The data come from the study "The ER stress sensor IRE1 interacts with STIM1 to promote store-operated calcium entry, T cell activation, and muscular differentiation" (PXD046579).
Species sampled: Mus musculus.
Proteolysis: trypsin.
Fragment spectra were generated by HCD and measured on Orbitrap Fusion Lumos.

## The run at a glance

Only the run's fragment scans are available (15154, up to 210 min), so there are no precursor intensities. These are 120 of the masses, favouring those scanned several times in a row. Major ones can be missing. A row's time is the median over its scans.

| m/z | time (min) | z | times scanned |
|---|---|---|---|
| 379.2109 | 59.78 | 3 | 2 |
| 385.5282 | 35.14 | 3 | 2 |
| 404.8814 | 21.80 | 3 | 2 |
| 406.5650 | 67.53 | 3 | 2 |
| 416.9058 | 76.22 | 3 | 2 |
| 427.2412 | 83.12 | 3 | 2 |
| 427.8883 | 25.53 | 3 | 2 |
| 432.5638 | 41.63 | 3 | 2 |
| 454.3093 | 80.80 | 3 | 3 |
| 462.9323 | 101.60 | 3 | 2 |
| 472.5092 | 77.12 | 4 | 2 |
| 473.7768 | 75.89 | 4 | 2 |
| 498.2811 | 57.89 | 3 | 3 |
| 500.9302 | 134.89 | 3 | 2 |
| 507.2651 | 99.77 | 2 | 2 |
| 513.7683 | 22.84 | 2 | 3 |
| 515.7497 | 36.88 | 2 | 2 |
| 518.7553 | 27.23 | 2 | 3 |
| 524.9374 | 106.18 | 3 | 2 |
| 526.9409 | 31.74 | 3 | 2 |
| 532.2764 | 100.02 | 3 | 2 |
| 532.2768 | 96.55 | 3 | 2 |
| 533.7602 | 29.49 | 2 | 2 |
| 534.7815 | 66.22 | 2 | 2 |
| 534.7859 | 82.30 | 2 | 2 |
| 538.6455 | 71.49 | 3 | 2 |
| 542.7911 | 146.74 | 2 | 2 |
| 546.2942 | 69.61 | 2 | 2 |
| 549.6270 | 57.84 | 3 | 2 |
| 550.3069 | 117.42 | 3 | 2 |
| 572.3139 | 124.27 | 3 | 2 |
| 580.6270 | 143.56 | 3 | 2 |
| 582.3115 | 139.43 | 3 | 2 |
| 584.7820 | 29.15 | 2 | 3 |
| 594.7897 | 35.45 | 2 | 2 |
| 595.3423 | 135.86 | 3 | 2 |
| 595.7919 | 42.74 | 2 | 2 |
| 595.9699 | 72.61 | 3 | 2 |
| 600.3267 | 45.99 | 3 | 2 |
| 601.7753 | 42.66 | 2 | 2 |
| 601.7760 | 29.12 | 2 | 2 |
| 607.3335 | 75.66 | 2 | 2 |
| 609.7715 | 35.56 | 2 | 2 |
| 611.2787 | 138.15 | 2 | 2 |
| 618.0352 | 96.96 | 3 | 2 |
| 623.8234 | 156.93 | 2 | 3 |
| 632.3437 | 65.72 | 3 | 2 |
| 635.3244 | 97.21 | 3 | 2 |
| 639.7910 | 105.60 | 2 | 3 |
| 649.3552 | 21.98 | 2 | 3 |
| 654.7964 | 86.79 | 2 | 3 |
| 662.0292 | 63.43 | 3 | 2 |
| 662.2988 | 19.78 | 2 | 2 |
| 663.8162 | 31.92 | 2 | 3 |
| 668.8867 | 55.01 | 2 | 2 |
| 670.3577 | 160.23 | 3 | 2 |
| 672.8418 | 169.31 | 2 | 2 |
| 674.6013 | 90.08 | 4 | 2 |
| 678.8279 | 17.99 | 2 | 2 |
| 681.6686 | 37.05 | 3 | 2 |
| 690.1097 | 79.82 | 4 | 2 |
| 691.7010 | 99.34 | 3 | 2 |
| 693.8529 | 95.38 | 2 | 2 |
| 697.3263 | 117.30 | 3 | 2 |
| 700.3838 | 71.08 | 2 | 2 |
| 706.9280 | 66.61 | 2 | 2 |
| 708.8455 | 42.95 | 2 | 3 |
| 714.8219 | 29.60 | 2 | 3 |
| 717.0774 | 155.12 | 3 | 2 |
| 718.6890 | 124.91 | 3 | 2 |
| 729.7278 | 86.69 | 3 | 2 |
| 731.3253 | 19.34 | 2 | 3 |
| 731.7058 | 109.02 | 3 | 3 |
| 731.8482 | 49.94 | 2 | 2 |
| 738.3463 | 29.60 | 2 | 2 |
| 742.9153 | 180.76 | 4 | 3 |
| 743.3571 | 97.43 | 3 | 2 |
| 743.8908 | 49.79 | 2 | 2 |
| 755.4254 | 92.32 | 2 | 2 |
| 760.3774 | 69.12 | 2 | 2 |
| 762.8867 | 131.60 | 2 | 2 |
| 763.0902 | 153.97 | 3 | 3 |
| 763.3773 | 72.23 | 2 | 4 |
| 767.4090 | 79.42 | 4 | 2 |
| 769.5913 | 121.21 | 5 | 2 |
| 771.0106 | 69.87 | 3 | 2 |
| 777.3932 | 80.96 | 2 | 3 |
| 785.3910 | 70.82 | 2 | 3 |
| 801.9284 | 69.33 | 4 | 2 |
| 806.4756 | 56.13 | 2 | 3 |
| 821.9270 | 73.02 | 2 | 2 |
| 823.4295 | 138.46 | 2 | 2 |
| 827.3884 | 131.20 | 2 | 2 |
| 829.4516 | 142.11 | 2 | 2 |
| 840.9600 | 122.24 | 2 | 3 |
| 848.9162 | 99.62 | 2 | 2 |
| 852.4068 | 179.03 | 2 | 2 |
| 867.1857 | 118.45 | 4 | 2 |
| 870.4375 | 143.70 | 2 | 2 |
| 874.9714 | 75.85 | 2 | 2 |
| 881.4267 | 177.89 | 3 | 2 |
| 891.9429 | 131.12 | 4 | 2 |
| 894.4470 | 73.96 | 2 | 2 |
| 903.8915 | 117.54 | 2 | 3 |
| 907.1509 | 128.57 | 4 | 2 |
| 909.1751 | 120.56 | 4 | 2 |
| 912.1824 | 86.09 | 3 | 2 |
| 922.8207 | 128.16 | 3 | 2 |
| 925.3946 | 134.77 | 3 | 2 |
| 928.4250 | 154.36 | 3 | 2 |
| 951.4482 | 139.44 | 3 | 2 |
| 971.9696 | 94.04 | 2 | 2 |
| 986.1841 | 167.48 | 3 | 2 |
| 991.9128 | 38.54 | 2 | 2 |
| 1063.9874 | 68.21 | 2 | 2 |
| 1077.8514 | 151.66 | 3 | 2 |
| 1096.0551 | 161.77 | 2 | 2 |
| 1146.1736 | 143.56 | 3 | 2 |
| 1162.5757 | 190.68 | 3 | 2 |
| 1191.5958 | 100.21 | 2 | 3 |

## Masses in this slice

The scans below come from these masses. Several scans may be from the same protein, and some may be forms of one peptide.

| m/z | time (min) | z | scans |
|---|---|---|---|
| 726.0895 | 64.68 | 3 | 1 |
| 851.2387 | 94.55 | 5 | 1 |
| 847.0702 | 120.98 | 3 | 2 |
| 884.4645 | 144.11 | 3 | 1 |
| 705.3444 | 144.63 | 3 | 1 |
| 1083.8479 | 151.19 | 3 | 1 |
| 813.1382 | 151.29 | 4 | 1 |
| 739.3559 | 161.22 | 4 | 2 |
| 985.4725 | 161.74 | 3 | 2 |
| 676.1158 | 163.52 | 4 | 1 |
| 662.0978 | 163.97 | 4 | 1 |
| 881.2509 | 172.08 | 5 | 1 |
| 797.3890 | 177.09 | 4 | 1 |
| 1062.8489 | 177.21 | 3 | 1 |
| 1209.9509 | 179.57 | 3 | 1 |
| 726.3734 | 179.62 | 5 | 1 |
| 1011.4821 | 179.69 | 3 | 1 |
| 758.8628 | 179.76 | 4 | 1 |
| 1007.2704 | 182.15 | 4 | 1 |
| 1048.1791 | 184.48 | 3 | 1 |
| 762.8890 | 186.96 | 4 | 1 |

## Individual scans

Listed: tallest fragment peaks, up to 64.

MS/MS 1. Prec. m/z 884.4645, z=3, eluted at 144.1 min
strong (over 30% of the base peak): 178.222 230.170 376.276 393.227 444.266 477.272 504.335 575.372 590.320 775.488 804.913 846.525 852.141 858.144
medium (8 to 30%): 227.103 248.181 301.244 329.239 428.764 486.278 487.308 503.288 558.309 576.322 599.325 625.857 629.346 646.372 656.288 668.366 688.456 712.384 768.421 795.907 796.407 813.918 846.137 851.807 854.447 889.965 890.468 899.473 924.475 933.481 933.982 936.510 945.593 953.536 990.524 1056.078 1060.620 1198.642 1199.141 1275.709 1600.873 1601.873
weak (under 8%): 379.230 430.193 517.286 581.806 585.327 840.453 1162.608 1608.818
Candidates:
- (tmt)-VDNARVS(ph)PEVGSADVASIAQK(tmt) (very high, 99%)
Protein: WASH complex subunit 2 (Washc2, Q6PGL7)
Assignments: 227.103 = internal-PE; 230.170 = whole tag; 301.244 = a1+; 329.239 = b1+; 376.276 = y1+; 393.227 = b5++; 444.266 = b2+; 477.272 = b7-H3PO4++; 487.308 = y2-NH3+; 504.335 = y2+; 558.309 = b3+; 575.372 = y3+; 590.320 = b9-H3PO4++; 629.346 = b4+; 668.366 = b11-H3PO4++; 688.456 = y4+; 768.421 = b5-NH3+; 775.488 = y5+; 804.913 = b14-H3PO4++; 846.525 = y6+; 851.807 = p-H3PO4+++; 854.447 = b15-H3PO4++; 889.965 = b16-H3PO4++; 890.468 = b16-H3PO4++ 13C; 933.481 = b17-H3PO4++; 933.982 = y16++; 945.593 = y7+; 953.536 = b7-H3PO4+; 1060.620 = y8+; 1275.709 = y11+; 1600.873 = y14+; 1601.873 = y14+ 13C; 1608.818 = b14-H3PO4+

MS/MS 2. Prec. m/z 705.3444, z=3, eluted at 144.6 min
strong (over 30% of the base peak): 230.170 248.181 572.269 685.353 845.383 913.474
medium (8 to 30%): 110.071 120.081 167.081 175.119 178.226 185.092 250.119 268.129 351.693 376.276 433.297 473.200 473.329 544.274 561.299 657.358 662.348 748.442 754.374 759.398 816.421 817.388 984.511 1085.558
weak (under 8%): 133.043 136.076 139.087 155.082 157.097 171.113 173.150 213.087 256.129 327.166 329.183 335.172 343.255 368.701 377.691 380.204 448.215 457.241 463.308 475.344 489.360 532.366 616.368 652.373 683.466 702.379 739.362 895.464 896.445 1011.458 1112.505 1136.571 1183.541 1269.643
Candidates:
- (tmt)-Y(ph)VLC(cam)PSTAPGPTLSADR (very high, 99%)
Protein: Tyrosine-protein kinase receptor UFO (Axl, Q00993)
Assignments: 133.043 = Imm-C(cam); 136.076 = Imm-Y; 155.082 = internal-PG; 157.097 = internal-PS-CO; 167.081 = internal-PS-H2O; 175.119 = y1+; 185.092 = internal-PS; 230.170 = whole tag; 256.129 = internal-GPT; 327.166 = internal-TAPG; 380.204 = y7++; 448.215 = y4+; 457.241 = y9++; 473.200 = b1+; 544.274 = a2+; 561.299 = y5+; 572.269 = b2+; 657.358 = a3+; 662.348 = y6+; 685.353 = b3+; 759.398 = y7+; 816.421 = y8+; 817.388 = a4+; 845.383 = b4+; 895.464 = y9-H2O+; 896.445 = y9-NH3+; 913.474 = y9+; 984.511 = y10+; 1011.458 = b6-H2O+; 1085.558 = y11+; 1112.505 = b7-H2O+; 1183.541 = b8-H2O+; 1269.643 = y13+

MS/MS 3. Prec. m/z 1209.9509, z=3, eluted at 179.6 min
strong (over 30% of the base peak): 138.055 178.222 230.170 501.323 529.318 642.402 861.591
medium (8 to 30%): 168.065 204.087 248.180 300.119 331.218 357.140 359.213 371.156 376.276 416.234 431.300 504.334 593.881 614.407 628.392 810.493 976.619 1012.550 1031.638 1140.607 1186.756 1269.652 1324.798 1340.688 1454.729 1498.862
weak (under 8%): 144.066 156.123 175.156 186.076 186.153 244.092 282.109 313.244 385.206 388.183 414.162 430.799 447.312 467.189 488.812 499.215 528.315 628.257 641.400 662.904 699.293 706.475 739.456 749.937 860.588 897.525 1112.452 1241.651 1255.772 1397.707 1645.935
Candidates:
- (tmt)-EGLLPASDQEAGGPSDIFSSSS(ph)PLDK(tmt)GAK(tmt) (very high, 98%)
Protein: WASH complex subunit 2 (Washc2, Q6PGL7)
Assignments: 230.170 = whole tag; 244.092 = internal-DQ; 282.109 = internal-PSD-H2O; 300.119 = internal-PSD; 331.218 = a1+; 357.140 = internal-GPSD; 359.213 = b1+; 371.156 = internal-PASD; 376.276 = y1+; 416.234 = b2+; 431.300 = y4++; 447.312 = y2+; 488.812 = y5++; 499.215 = internal-PASDQ; 501.323 = a3+; 504.334 = y3+; 529.318 = b3+; 593.881 = y7++; 614.407 = a4+; 628.257 = internal-PASDQE; 628.392 = y8-H3PO4++; 642.402 = b4+; 739.456 = b5+; 810.493 = b6+; 861.591 = y4+; 897.525 = b7+; 976.619 = y5+; 1012.550 = b8+; 1140.607 = b9+; 1186.756 = y7+; 1241.651 = a10+; 1255.772 = y8-H3PO4+; 1269.652 = b10+; 1340.688 = b11+; 1397.707 = b12+; 1454.729 = b13+

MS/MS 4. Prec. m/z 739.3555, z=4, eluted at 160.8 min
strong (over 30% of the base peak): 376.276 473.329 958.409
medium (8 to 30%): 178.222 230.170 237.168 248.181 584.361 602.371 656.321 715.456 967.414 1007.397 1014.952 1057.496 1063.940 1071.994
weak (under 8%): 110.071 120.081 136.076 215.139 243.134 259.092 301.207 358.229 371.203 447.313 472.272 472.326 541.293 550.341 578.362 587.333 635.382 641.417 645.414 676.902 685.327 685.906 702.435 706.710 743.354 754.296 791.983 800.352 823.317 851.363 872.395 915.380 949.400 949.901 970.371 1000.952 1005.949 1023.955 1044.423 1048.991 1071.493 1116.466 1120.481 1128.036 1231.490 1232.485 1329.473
Candidates:
- (tmt)-AGNS(ph)DSEEDDANERVDLILEPK(tmt) (very high, 98%)
Protein: WASH complex subunit 2 (Washc2, Q6PGL7)
Assignments: 215.139 = internal-LE-CO; 230.170 = whole tag; 237.168 = y2++; 243.134 = internal-LE; 259.092 = internal-EE; 301.207 = b1+; 358.229 = b2+; 371.203 = internal-RVD; 376.276 = y1+; 472.272 = b3+; 473.329 = y2+; 541.293 = b4-H3PO4+; 578.362 = y8++; 584.361 = y3-H2O+; 602.371 = y3+; 656.321 = b5-H3PO4+; 715.456 = y4+; 743.354 = b6-H3PO4+; 754.296 = b5+; 823.317 = b6-H2O+; 851.363 = b14-H3PO4++; 872.395 = b7-H3PO4+; 958.409 = b16-H3PO4++; 970.371 = b7+; 1007.397 = b16++; 1014.952 = b17-H3PO4++; 1063.940 = b17++; 1071.493 = b18-H3PO4++; 1071.994 = b18-H3PO4++ 13C; 1116.466 = b9-H3PO4+; 1120.481 = b18++; 1128.036 = b19-H3PO4++; 1231.490 = b10-H3PO4+; 1232.485 = b10-H3PO4+ 13C; 1329.473 = b10+

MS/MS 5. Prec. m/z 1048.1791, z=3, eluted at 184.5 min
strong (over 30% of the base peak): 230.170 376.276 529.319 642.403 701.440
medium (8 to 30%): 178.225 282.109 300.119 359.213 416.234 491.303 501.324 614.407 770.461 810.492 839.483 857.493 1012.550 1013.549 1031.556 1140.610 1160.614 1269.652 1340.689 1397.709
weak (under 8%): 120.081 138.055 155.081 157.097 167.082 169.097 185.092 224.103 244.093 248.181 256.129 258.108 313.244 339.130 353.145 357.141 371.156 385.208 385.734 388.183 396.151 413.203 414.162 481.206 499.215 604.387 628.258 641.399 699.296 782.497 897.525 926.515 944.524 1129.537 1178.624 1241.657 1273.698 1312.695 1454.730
Compared with scan 3, this peptide measures about 485.32 Da lighter. The peaks in common include that scan's b7+, b8+, b9+, b10+, b11+, b12+, b13+ and y1+. Shifted by that mass: scan 3's y5+ to 491.303 (y2+ here), y7+ to 701.440 (y4+ here).
Candidates:
- (tmt)-EGLLPASDQEAGGPSDIFSSSS(ph)PLDK(tmt) (very high, 98%)
Protein: WASH complex subunit 2 (Washc2, Q6PGL7)
Assignments: 120.081 = Imm-F; 155.081 = internal-GP; 157.097 = internal-PS-CO; 167.082 = internal-PS-H2O; 169.097 = internal-PA; 185.092 = internal-PS; 230.170 = whole tag; 244.093 = internal-DQ; 256.129 = internal-PAS; 258.108 = internal-QE; 282.109 = internal-PSD-H2O; 300.119 = internal-PSD; 357.141 = internal-GPSD; 359.213 = b1+; 371.156 = internal-PASD; 376.276 = y1+; 385.734 = y5-H3PO4++; 413.203 = internal-PSDI; 416.234 = b2+; 491.303 = y2+; 499.215 = internal-PASDQ; 501.324 = a3+; 529.319 = b3+; 604.387 = y3+; 614.407 = a4+; 628.258 = internal-PASDQE; 642.403 = b4+; 701.440 = y4+; 770.461 = y5-H3PO4+; 782.497 = a6+; 810.492 = b6+; 857.493 = y6-H3PO4+; 897.525 = b7+; 944.524 = y7-H3PO4+; 1012.550 = b8+; 1013.549 = b8+ 13C; 1031.556 = y8-H3PO4+; 1129.537 = y8+; 1140.610 = b9+; 1178.624 = y9-H3PO4+; 1241.657 = a10+; 1269.652 = b10+; 1312.695 = a11+; 1340.689 = b11+; 1397.709 = b12+; 1454.730 = b13+

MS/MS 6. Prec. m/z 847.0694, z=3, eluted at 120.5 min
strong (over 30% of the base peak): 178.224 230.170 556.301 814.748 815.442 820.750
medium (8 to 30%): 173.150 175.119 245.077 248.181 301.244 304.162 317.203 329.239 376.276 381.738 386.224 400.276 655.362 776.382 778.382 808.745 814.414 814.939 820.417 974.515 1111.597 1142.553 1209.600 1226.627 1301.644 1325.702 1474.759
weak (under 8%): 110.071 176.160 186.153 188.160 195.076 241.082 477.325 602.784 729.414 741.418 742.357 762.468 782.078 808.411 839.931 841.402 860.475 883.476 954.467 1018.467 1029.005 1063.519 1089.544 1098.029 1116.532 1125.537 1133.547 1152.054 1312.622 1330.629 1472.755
Candidates:
- (tmt)-SS(ph)GSETEQVVDFSDRETK(tmt) (low, 45%)
- (tmt)-SSGS(ph)ETEQVVDFSDRETK(tmt) (very low, 30%)
- (tmt)-SSGSET(ph)EQVVDFSDRETK(tmt) (very low, 10%)
Protein: Histone acetyltransferase KAT7 (Kat7, Q5SVQ0)
Assignments, taking the likeliest candidate: 230.170 = whole tag; 317.203 = b1+; 376.276 = y1+; 381.738 = y4++; 386.224 = b2-H3PO4+; 477.325 = y2+; 556.301 = y7++; 762.468 = y4+; 814.414 = p-H3PO4+++; 841.402 = p-NH3+++; 860.475 = y5-NH3+; 1111.597 = y7+; 1116.532 = b9-H3PO4+; 1209.600 = y8-NH3+; 1226.627 = y8+; 1325.702 = y9+; 1330.629 = b11-H3PO4+

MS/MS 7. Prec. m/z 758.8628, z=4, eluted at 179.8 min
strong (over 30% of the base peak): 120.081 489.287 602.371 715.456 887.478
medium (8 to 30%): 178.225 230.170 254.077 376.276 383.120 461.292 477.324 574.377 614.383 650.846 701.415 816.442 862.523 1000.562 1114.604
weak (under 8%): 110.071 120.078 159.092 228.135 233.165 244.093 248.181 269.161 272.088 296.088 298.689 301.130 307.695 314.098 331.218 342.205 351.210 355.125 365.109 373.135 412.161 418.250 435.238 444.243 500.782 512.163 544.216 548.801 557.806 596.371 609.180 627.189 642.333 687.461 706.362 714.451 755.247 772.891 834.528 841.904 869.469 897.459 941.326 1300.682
Candidates:
- (tmt)-TSALLFSS(ph)DEEDQWNIADSHTK(tmt) (low, 60%)
- (tmt)-TSALLFS(ph)SDEEDQWNIADSHTK(tmt) (very low, 35%)
Protein: WASH complex subunit 2 (Washc2, Q6PGL7)
Assignments, taking the likeliest candidate: 110.071 = Imm-H; 120.081 = Imm-F; 159.092 = Imm-W; 228.135 = internal-NI; 230.170 = whole tag; 244.093 = internal-DQ; 298.689 = y3-H2O++; 301.130 = internal-WN; 307.695 = y3++; 331.218 = b1+; 342.205 = y4-H2O++; 351.210 = y4++; 355.125 = internal-EDQ-H2O; 373.135 = internal-EDQ; 376.276 = y1+; 418.250 = b2+; 435.238 = y6-H2O++; 444.243 = y6++; 461.292 = a3+; 477.324 = y2+; 489.287 = b3+; 500.782 = y7++; 544.216 = internal-DQWN; 548.801 = y8-H2O++; 557.806 = y8++; 574.377 = a4+; 596.371 = y3-H2O+; 602.371 = b4+; 614.383 = y3+; 642.333 = y9-NH3++; 650.846 = y9++; 687.461 = a5+; 701.415 = y4+; 706.362 = y10-NH3++; 715.456 = b5+; 816.442 = y5+; 834.528 = a6+; 862.523 = b6+; 869.469 = y6-H2O+; 887.478 = y6+; 1000.562 = y7+; 1114.604 = y8+; 1300.682 = y9+

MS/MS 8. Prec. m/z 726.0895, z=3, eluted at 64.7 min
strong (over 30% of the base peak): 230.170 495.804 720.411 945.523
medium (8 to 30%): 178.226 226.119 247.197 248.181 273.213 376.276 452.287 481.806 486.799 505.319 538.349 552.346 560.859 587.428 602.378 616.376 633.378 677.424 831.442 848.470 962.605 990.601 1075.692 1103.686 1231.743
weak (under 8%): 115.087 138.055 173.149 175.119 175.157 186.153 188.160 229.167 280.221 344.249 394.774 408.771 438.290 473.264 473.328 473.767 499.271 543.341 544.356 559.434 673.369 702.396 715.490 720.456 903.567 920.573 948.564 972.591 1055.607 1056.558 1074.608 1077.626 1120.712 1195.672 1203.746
Candidates:
- (tmt)-K(tmt)QTSSLQPQSQEK(tmt) (very high, 99%)
Protein: WASH complex subunit 2 (Washc2, Q6PGL7)
Assignments: 226.119 = internal-QP; 230.170 = whole tag; 376.276 = y1+; 408.771 = b3++; 452.287 = b4++; 473.264 = y6++; 486.799 = b5-H2O++; 495.804 = b5++; 505.319 = y2+; 543.341 = b6-H2O++; 552.346 = b6++; 559.434 = a1+; 587.428 = b1+; 616.376 = b7++; 633.378 = y3+; 702.396 = y4-H2O+; 715.490 = b2+; 720.411 = y4+; 831.442 = y5-NH3+; 848.470 = y5+; 903.567 = b4+; 945.523 = y6+; 962.605 = a5+; 972.591 = b5-H2O+; 990.601 = b5+; 1056.558 = y7-NH3+; 1075.692 = a6+; 1103.686 = b6+; 1203.746 = a7+; 1231.743 = b7+

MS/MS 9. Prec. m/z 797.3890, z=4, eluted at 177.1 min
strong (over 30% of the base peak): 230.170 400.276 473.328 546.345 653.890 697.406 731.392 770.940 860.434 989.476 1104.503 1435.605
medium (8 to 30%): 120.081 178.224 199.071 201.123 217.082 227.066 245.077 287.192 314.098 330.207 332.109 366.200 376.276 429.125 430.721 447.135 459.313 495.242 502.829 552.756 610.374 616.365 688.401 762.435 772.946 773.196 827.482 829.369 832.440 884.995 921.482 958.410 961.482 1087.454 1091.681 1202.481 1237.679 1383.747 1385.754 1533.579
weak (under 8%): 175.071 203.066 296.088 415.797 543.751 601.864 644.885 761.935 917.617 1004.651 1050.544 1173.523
Candidates:
- (tmt)-GLFS(ph)DEEDSEDLFSSQSSSK(tmt)PK(tmt) (very high, 99%)
Protein: WASH complex subunit 2 (Washc2, Q6PGL7)
Assignments: 120.081 = Imm-F; 175.071 = internal-SS; 199.071 = internal-SE-H2O; 203.066 = internal-DS; 217.082 = internal-SE; 227.066 = internal-DE-H2O; 230.170 = whole tag; 245.077 = internal-DE; 287.192 = b1+; 314.098 = internal-EDS-H2O; 332.109 = internal-EDS; 376.276 = y1+; 400.276 = b2+; 415.797 = y3++; 447.135 = internal-DSED; 459.313 = y4++; 473.328 = y2+; 502.829 = y5++; 546.345 = y6++; 601.864 = y7-NH3++; 610.374 = y7++; 616.365 = b4-H3PO4+; 644.885 = y8-H2O++; 653.890 = y8++; 688.401 = y9-H2O++; 697.406 = y9++; 731.392 = b5-H3PO4+; 761.935 = y10-H2O++; 762.435 = y10-H2O++ 13C; 770.940 = y10++; 827.482 = y11++; 829.369 = b5+; 860.434 = b6-H3PO4+; 884.995 = y12++; 917.617 = y4+; 958.410 = b6+; 989.476 = b7-H3PO4+; 1004.651 = y5+; 1050.544 = y15++; 1087.454 = b7+; 1091.681 = y6+; 1104.503 = b8-H3PO4+; 1202.481 = b8+; 1435.605 = b11-H3PO4+; 1533.579 = b11+

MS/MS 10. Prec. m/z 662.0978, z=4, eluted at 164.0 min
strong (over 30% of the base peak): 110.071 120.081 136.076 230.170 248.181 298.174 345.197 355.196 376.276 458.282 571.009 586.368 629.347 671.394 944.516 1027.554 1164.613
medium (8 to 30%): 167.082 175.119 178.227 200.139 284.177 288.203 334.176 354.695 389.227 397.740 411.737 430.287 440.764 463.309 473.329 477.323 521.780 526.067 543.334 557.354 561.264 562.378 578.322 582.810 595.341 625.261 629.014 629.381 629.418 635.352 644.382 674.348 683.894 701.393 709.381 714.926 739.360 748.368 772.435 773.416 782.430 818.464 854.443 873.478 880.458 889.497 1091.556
Candidates:
- (tmt)-DIHNIYGLYVHM(ox)ATADGLIQR (very high, 99%)
Protein: Neutral alpha-glucosidase AB (Ganab, Q8BHN3)
Assignments: 110.071 = Imm-H; 136.076 = Imm-Y; 175.119 = y1+; 230.170 = whole tag; 298.174 = b3++; 334.176 = internal-IYG; 345.197 = b1+; 355.196 = b4++; 411.737 = b5++; 430.287 = a2+; 458.282 = b2+; 521.780 = b7++; 578.322 = b8++; 586.368 = y5+; 595.341 = b3+; 701.393 = y6+; 709.381 = b4+; 772.435 = y7+; 873.478 = y8+; 944.516 = y9+; 1027.554 = y10-CH4SO+; 1091.556 = y10+; 1164.613 = y11-CH4SO+

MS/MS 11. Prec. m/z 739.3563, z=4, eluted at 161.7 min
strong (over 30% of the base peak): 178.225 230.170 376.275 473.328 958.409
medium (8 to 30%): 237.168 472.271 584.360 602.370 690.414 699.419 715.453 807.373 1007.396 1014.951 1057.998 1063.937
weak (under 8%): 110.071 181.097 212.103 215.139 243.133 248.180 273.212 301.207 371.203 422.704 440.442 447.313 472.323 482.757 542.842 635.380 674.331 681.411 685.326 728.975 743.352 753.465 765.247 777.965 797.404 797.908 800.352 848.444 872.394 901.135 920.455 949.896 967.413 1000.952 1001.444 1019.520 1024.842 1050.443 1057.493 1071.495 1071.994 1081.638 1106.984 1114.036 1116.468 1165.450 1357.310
Same precursor as scan 4. A modification may sit on another residue here, which would move the fragments between the two sites. Recurring here: that scan's b3+, b16++, b17++, y1+, y2+, y2++, y3+ and y4+.
Candidates:
- (tmt)-AGNSDS(ph)EEDDANERVDLILEPK(tmt) (high, 95%)
Protein: WASH complex subunit 2 (Washc2, Q6PGL7)
Assignments: 215.139 = internal-LE-CO; 230.170 = whole tag; 237.168 = y2++; 243.133 = internal-LE; 273.212 = a1+; 301.207 = b1+; 371.203 = internal-RVD; 376.275 = y1+; 472.271 = b3+; 473.328 = y2+; 584.360 = y3-H2O+; 602.370 = y3+; 674.331 = b5+; 715.453 = y4+; 743.352 = b6-H3PO4+; 872.394 = b7-H3PO4+; 958.409 = b16-H3PO4++; 1001.444 = b8-H3PO4+; 1007.396 = b16++; 1014.951 = b17-H3PO4++; 1063.937 = b17++; 1071.495 = b18-H3PO4++; 1071.994 = b18-H3PO4++ 13C; 1116.468 = b9-H3PO4+

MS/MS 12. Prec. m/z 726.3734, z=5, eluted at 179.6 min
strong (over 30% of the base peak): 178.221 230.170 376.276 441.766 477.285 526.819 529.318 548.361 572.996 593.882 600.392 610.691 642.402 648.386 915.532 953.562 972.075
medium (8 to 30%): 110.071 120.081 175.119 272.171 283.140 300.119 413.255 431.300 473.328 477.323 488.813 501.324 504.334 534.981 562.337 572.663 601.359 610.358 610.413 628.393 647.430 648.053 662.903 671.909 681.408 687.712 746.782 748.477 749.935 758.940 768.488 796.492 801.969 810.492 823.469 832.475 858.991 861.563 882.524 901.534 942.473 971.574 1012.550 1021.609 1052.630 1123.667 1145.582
Same neutral mass as scan 3, in a different charge state and at about the same time. Recurring here: scan 3's b4+, b6+, b8+, y1+, y3+, y4++, y5++ and y7++.
Candidates:
- (tmt)-EGLLPASDQEAGGPSDIFSSSS(ph)PLDK(tmt)GAK(tmt) (high, 85%)
Protein: WASH complex subunit 2 (Washc2, Q6PGL7)
Assignments: 120.081 = Imm-F; 230.170 = whole tag; 283.140 = internal-AGGP; 300.119 = internal-PSD; 376.276 = y1+; 431.300 = y4++; 488.813 = y5++; 501.324 = a3+; 504.334 = y3+; 529.318 = b3+; 593.882 = y7++; 628.393 = y8-H3PO4++; 642.402 = b4+; 671.909 = y9-H3PO4++; 758.940 = y11-H3PO4++; 810.492 = b6+; 832.475 = y12-H3PO4++; 1012.550 = b8+

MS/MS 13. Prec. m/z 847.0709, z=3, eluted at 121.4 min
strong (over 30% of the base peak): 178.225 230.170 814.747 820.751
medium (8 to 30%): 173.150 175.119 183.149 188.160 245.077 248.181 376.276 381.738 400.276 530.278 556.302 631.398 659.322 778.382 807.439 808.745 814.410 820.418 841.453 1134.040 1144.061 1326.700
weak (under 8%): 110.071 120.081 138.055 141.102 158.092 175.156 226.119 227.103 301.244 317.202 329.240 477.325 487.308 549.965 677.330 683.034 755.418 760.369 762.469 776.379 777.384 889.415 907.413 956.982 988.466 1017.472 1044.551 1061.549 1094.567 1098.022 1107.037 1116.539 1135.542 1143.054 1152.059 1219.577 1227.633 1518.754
Candidates:
- (tmt)-SSGSET(ph)EQVVDFSDRETK(tmt) (moderate, 65%)
- (tmt)-SS(ph)GSETEQVVDFSDRETK(tmt) (very low, 15%)
- (tmt)-SSGS(ph)ETEQVVDFSDRETK(tmt) (very low, 15%)
Protein: Histone acetyltransferase KAT7 (Kat7, Q5SVQ0)
Assignments, taking the likeliest candidate: 120.081 = Imm-F; 230.170 = whole tag; 317.202 = b1+; 376.276 = y1+; 381.738 = y4++; 477.325 = y2+; 530.278 = b4-H2O+; 556.302 = y7++; 659.322 = b5-H2O+; 677.330 = b5+; 760.369 = b6-H3PO4+; 762.469 = y4+; 814.410 = p-H3PO4+++; 889.415 = b7-H3PO4+; 1017.472 = b8-H3PO4+; 1094.567 = y7-NH3+; 1116.539 = b9-H3PO4+

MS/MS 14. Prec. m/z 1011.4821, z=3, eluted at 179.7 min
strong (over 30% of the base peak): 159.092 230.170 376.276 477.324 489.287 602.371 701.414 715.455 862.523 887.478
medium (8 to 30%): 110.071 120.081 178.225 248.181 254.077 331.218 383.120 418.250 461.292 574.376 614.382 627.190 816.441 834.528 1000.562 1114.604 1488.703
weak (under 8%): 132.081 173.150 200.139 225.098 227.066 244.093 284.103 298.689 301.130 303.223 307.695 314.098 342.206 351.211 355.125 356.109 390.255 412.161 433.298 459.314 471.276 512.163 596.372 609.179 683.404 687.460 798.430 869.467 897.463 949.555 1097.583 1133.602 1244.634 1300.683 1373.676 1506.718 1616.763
Candidates:
- (tmt)-TSALLFSS(ph)DEEDQWNIADSHTK(tmt) (high, 95%)
Protein: WASH complex subunit 2 (Washc2, Q6PGL7)
Assignments: 110.071 = Imm-H; 120.081 = Imm-F; 159.092 = Imm-W; 225.098 = internal-SH; 230.170 = whole tag; 244.093 = internal-DQ; 298.689 = y3-H2O++; 301.130 = internal-WN; 303.223 = a1+; 307.695 = y3++; 331.218 = b1+; 342.206 = y4-H2O++; 351.211 = y4++; 376.276 = y1+; 390.255 = a2+; 418.250 = b2+; 459.314 = y2-H2O+; 461.292 = a3+; 471.276 = b3-H2O+; 477.324 = y2+; 489.287 = b3+; 574.376 = a4+; 596.372 = y3-H2O+; 602.371 = b4+; 614.382 = y3+; 683.404 = y4-H2O+; 687.460 = a5+; 701.414 = y4+; 715.455 = b5+; 798.430 = y5-H2O+; 816.441 = y5+; 834.528 = a6+; 862.523 = b6+; 869.467 = y6-H2O+; 887.478 = y6+; 949.555 = b7+; 1000.562 = y7+; 1097.583 = y8-NH3+; 1114.604 = y8+; 1133.602 = b9-H3PO4+; 1300.683 = y9+; 1506.718 = b12-H3PO4+

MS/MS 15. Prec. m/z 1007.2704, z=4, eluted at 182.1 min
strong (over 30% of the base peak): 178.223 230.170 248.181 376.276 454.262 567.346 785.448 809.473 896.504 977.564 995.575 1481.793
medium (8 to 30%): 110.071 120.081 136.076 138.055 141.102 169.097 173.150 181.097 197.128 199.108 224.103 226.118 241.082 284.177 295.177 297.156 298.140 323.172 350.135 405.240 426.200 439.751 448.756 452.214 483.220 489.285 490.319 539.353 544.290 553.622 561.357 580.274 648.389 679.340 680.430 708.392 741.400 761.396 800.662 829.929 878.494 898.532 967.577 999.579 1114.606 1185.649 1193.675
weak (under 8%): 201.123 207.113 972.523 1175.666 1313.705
Candidates:
- (tmt)-SHILESVPTLPGS(ph)VEAGVSFDLPAQADTLHSANK(tmt) (moderate, 65%)
- (tmt)-SHILESVPTLPGSVEAGVS(ph)FDLPAQADTLHSANK(tmt) (very low, 25%)
Protein: WASH complex subunit 2 (Washc2, Q6PGL7)
Assignments, taking the likeliest candidate: 110.071 = Imm-H; 120.081 = Imm-F; 141.102 = internal-PA-CO; 169.097 = internal-PA; 181.097 = internal-PT-H2O; 197.128 = internal-VP; 199.108 = internal-PT; 230.170 = whole tag; 284.177 = b3++; 297.156 = internal-PAQ; 350.135 = internal-SFD; 376.276 = y1+; 405.240 = b5++; 439.751 = b6-H2O++; 448.756 = b6++; 454.262 = b2+; 483.220 = internal-PAQAD; 489.285 = b7-H2O++; 490.319 = y2+; 539.353 = a3+; 561.357 = y3+; 567.346 = b3+; 648.389 = y4+; 680.430 = b4+; 741.400 = y12++; 785.448 = y5+; 809.473 = b5+; 878.494 = b6-H2O+; 896.504 = b6+; 898.532 = y6+; 967.577 = a7+; 977.564 = b7-H2O+; 995.575 = b7+; 999.579 = y7+; 1114.606 = y8+; 1175.666 = b9-H2O+; 1185.649 = y9+; 1193.675 = b9+; 1313.705 = y10+; 1481.793 = y12+

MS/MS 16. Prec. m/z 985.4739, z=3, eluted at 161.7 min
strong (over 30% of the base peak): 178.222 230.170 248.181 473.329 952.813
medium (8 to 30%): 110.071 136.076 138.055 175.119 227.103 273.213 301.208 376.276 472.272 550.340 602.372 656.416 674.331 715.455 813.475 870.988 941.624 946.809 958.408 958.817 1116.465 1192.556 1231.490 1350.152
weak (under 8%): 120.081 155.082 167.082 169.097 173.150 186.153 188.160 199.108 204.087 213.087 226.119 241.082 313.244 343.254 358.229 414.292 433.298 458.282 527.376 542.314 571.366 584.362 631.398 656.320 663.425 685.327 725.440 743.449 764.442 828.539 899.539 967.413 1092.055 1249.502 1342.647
Same neutral mass as scan 11, at another charge and at about the same time. Recurring here: scan 11's b1+, b3+, b5+, y1+, y2+, y3+ and y4+.
Candidates:
- (tmt)-AGNSDS(ph)EEDDANERVDLILEPK(tmt) (very high, 98%)
Protein: WASH complex subunit 2 (Washc2, Q6PGL7)
Assignments: 199.108 = internal-EP-CO; 227.103 = internal-EP; 230.170 = whole tag; 273.213 = a1+; 301.208 = b1+; 358.229 = b2+; 376.276 = y1+; 472.272 = b3+; 473.329 = y2+; 584.362 = y3-H2O+; 602.372 = y3+; 656.320 = b5-H2O+; 656.416 = y9++; 674.331 = b5+; 715.455 = y4+; 813.475 = y12++; 828.539 = y5+; 870.988 = y13++; 941.624 = y6+; 952.813 = p-H3PO4+++; 958.408 = b16-H3PO4++; 1092.055 = y17-H3PO4++; 1116.465 = b9-H3PO4+; 1192.556 = b20-H3PO4++; 1231.490 = b10-H3PO4+

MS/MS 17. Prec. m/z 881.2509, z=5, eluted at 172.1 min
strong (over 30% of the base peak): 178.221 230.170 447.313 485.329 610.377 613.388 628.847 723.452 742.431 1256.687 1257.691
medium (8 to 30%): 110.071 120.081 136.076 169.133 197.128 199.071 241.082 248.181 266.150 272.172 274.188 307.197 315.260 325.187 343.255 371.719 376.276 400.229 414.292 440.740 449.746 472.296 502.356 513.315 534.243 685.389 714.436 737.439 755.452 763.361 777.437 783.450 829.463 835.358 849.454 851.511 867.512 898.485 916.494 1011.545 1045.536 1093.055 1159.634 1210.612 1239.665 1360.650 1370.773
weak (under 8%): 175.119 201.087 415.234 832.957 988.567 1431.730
Candidates:
- (tmt)-LAAQESSEAEDVTVDRGPVAQLSSS(ph)PVLPNGHQPLLQPR (low, 50%)
- (tmt)-LAAQESSEAEDVTVDRGPVAQLS(ph)SSPVLPNGHQPLLQPR (very low, 20%)
- (tmt)-LAAQESSEAEDVTVDRGPVAQLSS(ph)SPVLPNGHQPLLQPR (very low, 15%)
- (tmt)-LAAQESSEAEDVT(ph)VDRGPVAQLSSSPVLPNGHQPLLQPR (very low, 10%)
Protein: WASH complex subunit 2 (Washc2, Q6PGL7)
Assignments, taking the likeliest candidate: 110.071 = Imm-H; 169.133 = internal-PV-CO; 175.119 = y1+; 197.128 = internal-PV; 201.087 = internal-EA; 230.170 = whole tag; 272.172 = y2+; 315.260 = a1+; 325.187 = internal-LPN; 343.255 = b1+; 400.229 = y3+; 414.292 = b2+; 485.329 = b3+; 513.315 = y4+; 534.243 = internal-PNGHQ; 613.388 = b4+; 628.847 = y11++; 685.389 = y12++; 714.436 = a5+; 723.452 = y6+; 742.431 = b5+; 783.450 = y14++; 829.463 = b6+; 851.511 = y7+; 898.485 = b7-H2O+; 916.494 = b7+; 988.567 = y8+; 1045.536 = b8+; 1159.634 = y10+; 1239.665 = y11-NH3+; 1256.687 = y11+; 1257.691 = y11+ 13C; 1360.650 = b11+

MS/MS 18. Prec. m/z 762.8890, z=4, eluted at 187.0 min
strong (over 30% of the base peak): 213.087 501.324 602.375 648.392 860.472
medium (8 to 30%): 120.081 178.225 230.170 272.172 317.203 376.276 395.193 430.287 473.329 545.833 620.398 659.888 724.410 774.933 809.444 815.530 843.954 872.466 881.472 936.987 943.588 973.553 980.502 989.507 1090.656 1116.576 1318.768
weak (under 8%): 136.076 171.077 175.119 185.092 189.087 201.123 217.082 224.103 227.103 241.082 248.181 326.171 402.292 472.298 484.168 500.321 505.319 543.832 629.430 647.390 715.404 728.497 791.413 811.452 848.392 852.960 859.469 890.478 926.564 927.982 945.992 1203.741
Candidates:
- (tmt)-SLAFPDLSEGSS(ph)TEDLFQSVK(tmt)PR (moderate, 80%)
- (tmt)-SLAFPDLSEGS(ph)STEDLFQSVK(tmt)PR (very low, 10%)
- (tmt)-SLAFPDLSEGSST(ph)EDLFQSVK(tmt)PR (very low, 5%)
Protein: WASH complex subunit 2 (Washc2, Q6PGL7)
Assignments, taking the likeliest candidate: 120.081 = Imm-F; 175.119 = y1+; 185.092 = internal-PD-CO; 189.087 = internal-SE-CO; 201.123 = internal-LS; 213.087 = internal-PD; 217.082 = internal-SE; 230.170 = whole tag; 272.172 = y2+; 317.203 = b1+; 326.171 = internal-PDL; 402.292 = a2+; 430.287 = b2+; 472.298 = y6++; 473.329 = a3+; 501.324 = b3+; 545.833 = y7++; 602.375 = y8++; 620.398 = a4+; 629.430 = y3+; 648.392 = b4+; 659.888 = y9++; 715.404 = y10-H2O++; 724.410 = y10++; 728.497 = y4+; 774.933 = y11++; 809.444 = y12-H3PO4++; 815.530 = y5+; 852.960 = y13-H3PO4++; 860.472 = b6+; 881.472 = y14-H3PO4++; 926.564 = y6-NH3+; 943.588 = y6+; 945.992 = y15-H3PO4++; 973.553 = b7+; 989.507 = y16-H3PO4++; 1090.656 = y7+; 1203.741 = y8+; 1318.768 = y9+

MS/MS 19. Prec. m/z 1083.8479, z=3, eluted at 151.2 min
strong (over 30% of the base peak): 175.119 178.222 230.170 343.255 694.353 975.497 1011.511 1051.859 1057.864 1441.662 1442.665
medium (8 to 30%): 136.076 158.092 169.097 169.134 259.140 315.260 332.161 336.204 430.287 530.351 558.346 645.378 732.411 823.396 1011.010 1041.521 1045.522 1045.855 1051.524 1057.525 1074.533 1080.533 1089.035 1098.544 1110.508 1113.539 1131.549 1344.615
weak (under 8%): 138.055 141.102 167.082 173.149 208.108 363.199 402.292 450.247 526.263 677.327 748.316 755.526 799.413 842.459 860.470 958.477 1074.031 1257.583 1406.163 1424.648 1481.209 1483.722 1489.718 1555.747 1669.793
Candidates:
- (tmt)-LSQSSQDSS(ph)PVRNLPSFGTEEPAYSTR (very high, 98%)
Protein: Histone acetyltransferase KAT7 (Kat7, Q5SVQ0)
Assignments: 136.076 = Imm-Y; 141.102 = internal-PA-CO; 158.092 = y1-NH3+; 169.097 = internal-PA; 175.119 = y1+; 230.170 = whole tag; 259.140 = y2-NH3+; 315.260 = a1+; 332.161 = internal-PSF; 343.255 = b1+; 363.199 = y3+; 402.292 = a2+; 430.287 = b2+; 526.263 = y4+; 530.351 = a3+; 558.346 = b3+; 645.378 = b4+; 677.327 = y6-NH3+; 694.353 = y6+; 732.411 = b5+; 799.413 = b13-H3PO4++; 823.396 = y7+; 842.459 = b6-H2O+; 860.470 = b6+; 958.477 = b7-NH3+; 975.497 = b7+; 1011.010 = y18++; 1011.511 = y18++ 13C; 1045.522 = y19-H3PO4++; 1089.035 = y20-H3PO4++; 1110.508 = y10+; 1131.549 = b9-H3PO4+; 1257.583 = y11+; 1344.615 = y12+; 1424.648 = y13-NH3+; 1441.662 = y13+; 1442.665 = y13+ 13C

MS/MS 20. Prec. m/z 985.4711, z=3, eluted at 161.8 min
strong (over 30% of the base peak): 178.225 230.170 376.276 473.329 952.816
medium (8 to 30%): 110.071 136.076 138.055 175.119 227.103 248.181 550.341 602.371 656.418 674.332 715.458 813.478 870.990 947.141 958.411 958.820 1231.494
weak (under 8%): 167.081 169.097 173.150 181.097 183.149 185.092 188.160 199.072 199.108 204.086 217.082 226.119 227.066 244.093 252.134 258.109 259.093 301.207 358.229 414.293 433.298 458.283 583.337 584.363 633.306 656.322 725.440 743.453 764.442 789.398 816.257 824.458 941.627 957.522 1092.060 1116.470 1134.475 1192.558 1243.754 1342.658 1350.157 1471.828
Same neutral mass as scan 4, in a different charge state. A modification may sit on another residue here, which would move the fragments between the two sites. The peaks in common include scan 4's b1+, b2+, y1+, y2+, y3+ and y4+.
Candidates:
- (tmt)-AGNSDS(ph)EEDDANERVDLILEPK(tmt) (very high, 98%)
Protein: WASH complex subunit 2 (Washc2, Q6PGL7)
Assignments: 230.170 = whole tag; 301.207 = b1+; 358.229 = b2+; 376.276 = y1+; 473.329 = y2+; 584.363 = y3-H2O+; 602.371 = y3+; 656.322 = b5-H2O+; 656.418 = y9++; 674.332 = b5+; 715.458 = y4+; 813.478 = y12++; 870.990 = y13++; 941.627 = y6+; 952.816 = p-H3PO4+++; 958.411 = b16-H3PO4++; 1092.060 = y17-H3PO4++; 1116.470 = b9-H3PO4+; 1192.558 = b20-H3PO4++; 1231.494 = b10-H3PO4+

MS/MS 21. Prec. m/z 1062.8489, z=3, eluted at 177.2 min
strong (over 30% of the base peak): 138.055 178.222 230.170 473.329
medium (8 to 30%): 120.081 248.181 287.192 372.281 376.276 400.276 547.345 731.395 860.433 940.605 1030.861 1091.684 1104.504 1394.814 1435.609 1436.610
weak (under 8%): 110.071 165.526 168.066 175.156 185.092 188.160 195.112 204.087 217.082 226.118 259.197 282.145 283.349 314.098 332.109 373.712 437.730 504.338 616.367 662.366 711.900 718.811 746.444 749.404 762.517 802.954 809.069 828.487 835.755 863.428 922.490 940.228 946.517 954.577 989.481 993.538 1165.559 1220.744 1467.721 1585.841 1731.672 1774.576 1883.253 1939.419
The same neutral mass as scan 9, at another charge and at about the same time. The peaks in common include scan 9's b1+, b2+, y1+, y2+ and y6+.
Candidates:
- (tmt)-GLFS(ph)DEEDSEDLFSSQSSSK(tmt)PK(tmt) (very high, 98%)
Protein: WASH complex subunit 2 (Washc2, Q6PGL7)
Assignments: 120.081 = Imm-F; 230.170 = whole tag; 259.197 = a1+; 287.192 = b1+; 314.098 = internal-EDS-H2O; 332.109 = internal-EDS; 372.281 = a2+; 376.276 = y1+; 400.276 = b2+; 473.329 = y2+; 547.345 = b3+; 616.367 = b4-H3PO4+; 731.395 = b5-H3PO4+; 860.433 = b6-H3PO4+; 989.481 = b7-H3PO4+; 1091.684 = y6+; 1104.504 = b8-H3PO4+; 1435.609 = b11-H3PO4+; 1436.610 = b11-H3PO4+ 13C

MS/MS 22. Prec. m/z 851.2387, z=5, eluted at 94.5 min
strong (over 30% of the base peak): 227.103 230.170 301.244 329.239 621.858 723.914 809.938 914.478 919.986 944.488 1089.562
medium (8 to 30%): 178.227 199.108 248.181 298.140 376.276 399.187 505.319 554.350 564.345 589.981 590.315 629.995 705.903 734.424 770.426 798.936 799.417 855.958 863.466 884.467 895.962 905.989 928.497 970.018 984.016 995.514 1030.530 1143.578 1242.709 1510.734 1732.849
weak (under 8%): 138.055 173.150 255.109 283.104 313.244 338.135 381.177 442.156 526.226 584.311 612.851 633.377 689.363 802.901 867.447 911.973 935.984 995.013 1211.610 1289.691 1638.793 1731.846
Candidates:
- (tmt)-VPQESK(tmt)DPAEGNGAQPEATPGDGDK(tmt)PEETQEK(tmt) (very high, 99%)
Protein: Neutral alpha-glucosidase AB (Ganab, Q8BHN3)
Assignments: 199.108 = internal-TP; 227.103 = internal-PE; 230.170 = whole tag; 298.140 = internal-PAE; 301.244 = a1+; 329.239 = b1+; 376.276 = y1+; 399.187 = internal-PEAT; 442.156 = internal-PGDGD; 505.319 = y2+; 526.226 = internal-PAEGNG; 554.350 = b3+; 564.345 = b6++; 612.851 = b7-H2O++; 621.858 = b7++; 629.995 = y13+++; 633.377 = y3+; 689.363 = internal-ESK(tmt)D; 705.903 = b9++; 723.914 = y8++; 734.424 = y4+; 770.426 = b5+; 798.936 = b11++; 799.417 = internal-PGDGDK(tmt); 809.938 = y10++; 855.958 = b12++; 863.466 = y5+; 867.447 = y11++; 884.467 = b13++; 895.962 = y12++; 914.478 = internal-PQESK(tmt)D; 919.986 = b14++; 935.984 = y13-NH3++; 944.488 = y13++; 984.016 = b15++; 995.013 = y14++; 995.514 = y14++ 13C; 1030.530 = y15++; 1089.562 = y7+; 1143.578 = y17++; 1242.709 = b7+

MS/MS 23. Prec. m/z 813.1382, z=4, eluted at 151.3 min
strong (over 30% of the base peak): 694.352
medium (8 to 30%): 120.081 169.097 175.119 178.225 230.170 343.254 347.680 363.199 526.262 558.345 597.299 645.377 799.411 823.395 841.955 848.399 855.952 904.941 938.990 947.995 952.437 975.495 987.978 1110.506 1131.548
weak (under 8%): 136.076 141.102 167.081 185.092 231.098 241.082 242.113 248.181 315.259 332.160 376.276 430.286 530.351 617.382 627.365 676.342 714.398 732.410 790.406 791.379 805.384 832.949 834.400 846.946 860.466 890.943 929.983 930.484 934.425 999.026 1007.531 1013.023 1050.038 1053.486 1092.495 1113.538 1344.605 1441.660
The same neutral mass as scan 19, at another charge and at about the same time. The peaks in common include that scan's y1+, y3+, y4+, y6+, y7+, y10+, y12+ and y13+.
Candidates:
- (tmt)-LSQSSQDSS(ph)PVRNLPSFGTEEPAYSTR (moderate, 80%)
- (tmt)-LSQSSQDS(ph)SPVRNLPSFGTEEPAYSTR (very low, 15%)
Protein: Histone acetyltransferase KAT7 (Kat7, Q5SVQ0)
Assignments, taking the likeliest candidate: 120.081 = Imm-F; 136.076 = Imm-Y; 141.102 = internal-PA-CO; 167.081 = internal-PS-H2O; 169.097 = internal-PA; 175.119 = y1+; 185.092 = internal-PS; 230.170 = whole tag; 231.098 = internal-TE; 315.259 = a1+; 332.160 = internal-PSF; 343.254 = b1+; 347.680 = y6++; 363.199 = y3+; 430.286 = b2+; 526.262 = y4+; 530.351 = a3+; 558.345 = b3+; 597.299 = y5+; 617.382 = a4+; 627.365 = b4-H2O+; 645.377 = b4+; 676.342 = y6-H2O+; 694.352 = y6+; 714.398 = b5-H2O+; 732.410 = b5+; 791.379 = b12++; 799.411 = b13-H3PO4++; 805.384 = y7-H2O+; 823.395 = y7+; 848.399 = b13++; 855.952 = b14-H3PO4++; 860.466 = b6+; 904.941 = b14++; 934.425 = y8-H2O+; 947.995 = b16-H3PO4++; 952.437 = y8+; 975.495 = b7+; 987.978 = b16-H2O++; 1050.038 = b18-H3PO4++; 1053.486 = y9+; 1092.495 = y10-H2O+; 1110.506 = y10+; 1131.548 = b9-H3PO4+; 1344.605 = y12+; 1441.660 = y13+

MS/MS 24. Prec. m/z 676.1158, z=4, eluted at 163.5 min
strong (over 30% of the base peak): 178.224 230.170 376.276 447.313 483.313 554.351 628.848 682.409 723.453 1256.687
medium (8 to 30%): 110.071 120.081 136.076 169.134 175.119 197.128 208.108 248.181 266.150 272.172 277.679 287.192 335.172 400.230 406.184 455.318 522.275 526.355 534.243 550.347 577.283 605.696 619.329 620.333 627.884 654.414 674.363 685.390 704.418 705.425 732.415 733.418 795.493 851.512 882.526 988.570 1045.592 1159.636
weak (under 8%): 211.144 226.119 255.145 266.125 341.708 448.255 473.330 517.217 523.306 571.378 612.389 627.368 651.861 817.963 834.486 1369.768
Candidates:
- (tmt)-GPVAQLSSS(ph)PVLPNGHQPLLQPR (high, 95%)
Protein: WASH complex subunit 2 (Washc2, Q6PGL7)
Assignments: 110.071 = Imm-H; 169.134 = internal-PV-CO; 175.119 = y1+; 197.128 = internal-PV; 211.144 = internal-LP; 226.119 = internal-QP; 230.170 = whole tag; 255.145 = y2-NH3+; 266.125 = internal-HQ; 272.172 = y2+; 287.192 = b1+; 400.230 = y3+; 406.184 = internal-PNGH; 455.318 = a3+; 483.313 = b3+; 526.355 = a4+; 534.243 = internal-PNGHQ; 554.351 = b4+; 620.333 = y11-NH3++; 628.848 = y11++; 654.414 = a5+; 682.409 = b5+; 685.390 = y12++; 723.453 = y6+; 795.493 = b6+; 817.963 = y15-H3PO4++; 834.486 = y7-NH3+; 851.512 = y7+; 882.526 = b7+; 988.570 = y8+; 1045.592 = y9+; 1159.636 = y10+; 1256.687 = y11+; 1369.768 = y12+

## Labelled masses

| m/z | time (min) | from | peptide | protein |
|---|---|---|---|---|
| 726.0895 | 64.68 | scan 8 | (tmt)-K(tmt)QTSSLQPQSQEK(tmt) | Washc2 |
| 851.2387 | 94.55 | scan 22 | (tmt)-VPQESK(tmt)DPAEGNGAQPEATPGDGDK(tmt)PEETQEK(tmt) | Ganab |
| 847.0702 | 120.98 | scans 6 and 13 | (tmt)-SSGSET(ph)EQVVDFSDRETK(tmt) (site uncertain) | Kat7 |
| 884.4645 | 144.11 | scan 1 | (tmt)-VDNARVS(ph)PEVGSADVASIAQK(tmt) | Washc2 |
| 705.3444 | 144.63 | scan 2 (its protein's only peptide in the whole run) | (tmt)-Y(ph)VLC(cam)PSTAPGPTLSADR | Axl (rests on one peptide) |
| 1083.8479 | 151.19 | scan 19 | (tmt)-LSQSSQDSS(ph)PVRNLPSFGTEEPAYSTR | Kat7 |
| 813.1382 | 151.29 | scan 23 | (tmt)-LSQSSQDSS(ph)PVRNLPSFGTEEPAYSTR (site uncertain) | Kat7 |
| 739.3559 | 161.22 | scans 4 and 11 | (tmt)-AGNS(ph)DSEEDDANERVDLILEPK(tmt) | Washc2 |
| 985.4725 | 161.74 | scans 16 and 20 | (tmt)-AGNSDS(ph)EEDDANERVDLILEPK(tmt) | Washc2 |
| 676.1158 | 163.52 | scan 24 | (tmt)-GPVAQLSSS(ph)PVLPNGHQPLLQPR | Washc2 |
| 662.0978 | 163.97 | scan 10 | (tmt)-DIHNIYGLYVHM(ox)ATADGLIQR | Ganab |
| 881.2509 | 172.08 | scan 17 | (tmt)-LAAQESSEAEDVTVDRGPVAQLSSS(ph)PVLPNGHQPLLQPR (site uncertain) | Washc2 |
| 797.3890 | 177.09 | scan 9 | (tmt)-GLFS(ph)DEEDSEDLFSSQSSSK(tmt)PK(tmt) | Washc2 |
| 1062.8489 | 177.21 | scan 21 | (tmt)-GLFS(ph)DEEDSEDLFSSQSSSK(tmt)PK(tmt) | Washc2 |
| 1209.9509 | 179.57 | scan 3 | (tmt)-EGLLPASDQEAGGPSDIFSSSS(ph)PLDK(tmt)GAK(tmt) | Washc2 |
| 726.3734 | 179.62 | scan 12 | (tmt)-EGLLPASDQEAGGPSDIFSSSS(ph)PLDK(tmt)GAK(tmt) | Washc2 |
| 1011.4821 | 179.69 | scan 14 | (tmt)-TSALLFSS(ph)DEEDQWNIADSHTK(tmt) | Washc2 |
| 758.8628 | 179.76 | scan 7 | (tmt)-TSALLFSS(ph)DEEDQWNIADSHTK(tmt) (site uncertain) | Washc2 |
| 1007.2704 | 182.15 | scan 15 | (tmt)-SHILESVPTLPGS(ph)VEAGVSFDLPAQADTLHSANK(tmt) (site uncertain) | Washc2 |
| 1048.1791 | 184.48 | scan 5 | (tmt)-EGLLPASDQEAGGPSDIFSSSS(ph)PLDK(tmt) | Washc2 |
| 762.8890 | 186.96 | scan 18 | (tmt)-SLAFPDLSEGSS(ph)TEDLFQSVK(tmt)PR (site uncertain) | Washc2 |

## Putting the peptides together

- Scans 1, 3, 4, 5, 7, 8, 9, 11, 12, 14, 15, 16, 17, 18, 20, 21 and 24: 11 peptides of WASH complex subunit 2 (Washc2, Q6PGL7). These scans cover residues 154-175, 530-551, 584-596, 607-628, 741-790, 991-1024, 1043-1081 and 1162-1184 of its 1334 residues.
- Scans 6, 13, 19 and 23: 2 peptides of Histone acetyltransferase KAT7 (Kat7, Q5SVQ0). These scans cover residues 51-77 and 101-118 of its 613 residues.
- Scans 10 and 22: 2 peptides of Neutral alpha-glucosidase AB (Ganab, Q8BHN3). These scans cover residues 186-217 and 570-590 of its 944 residues.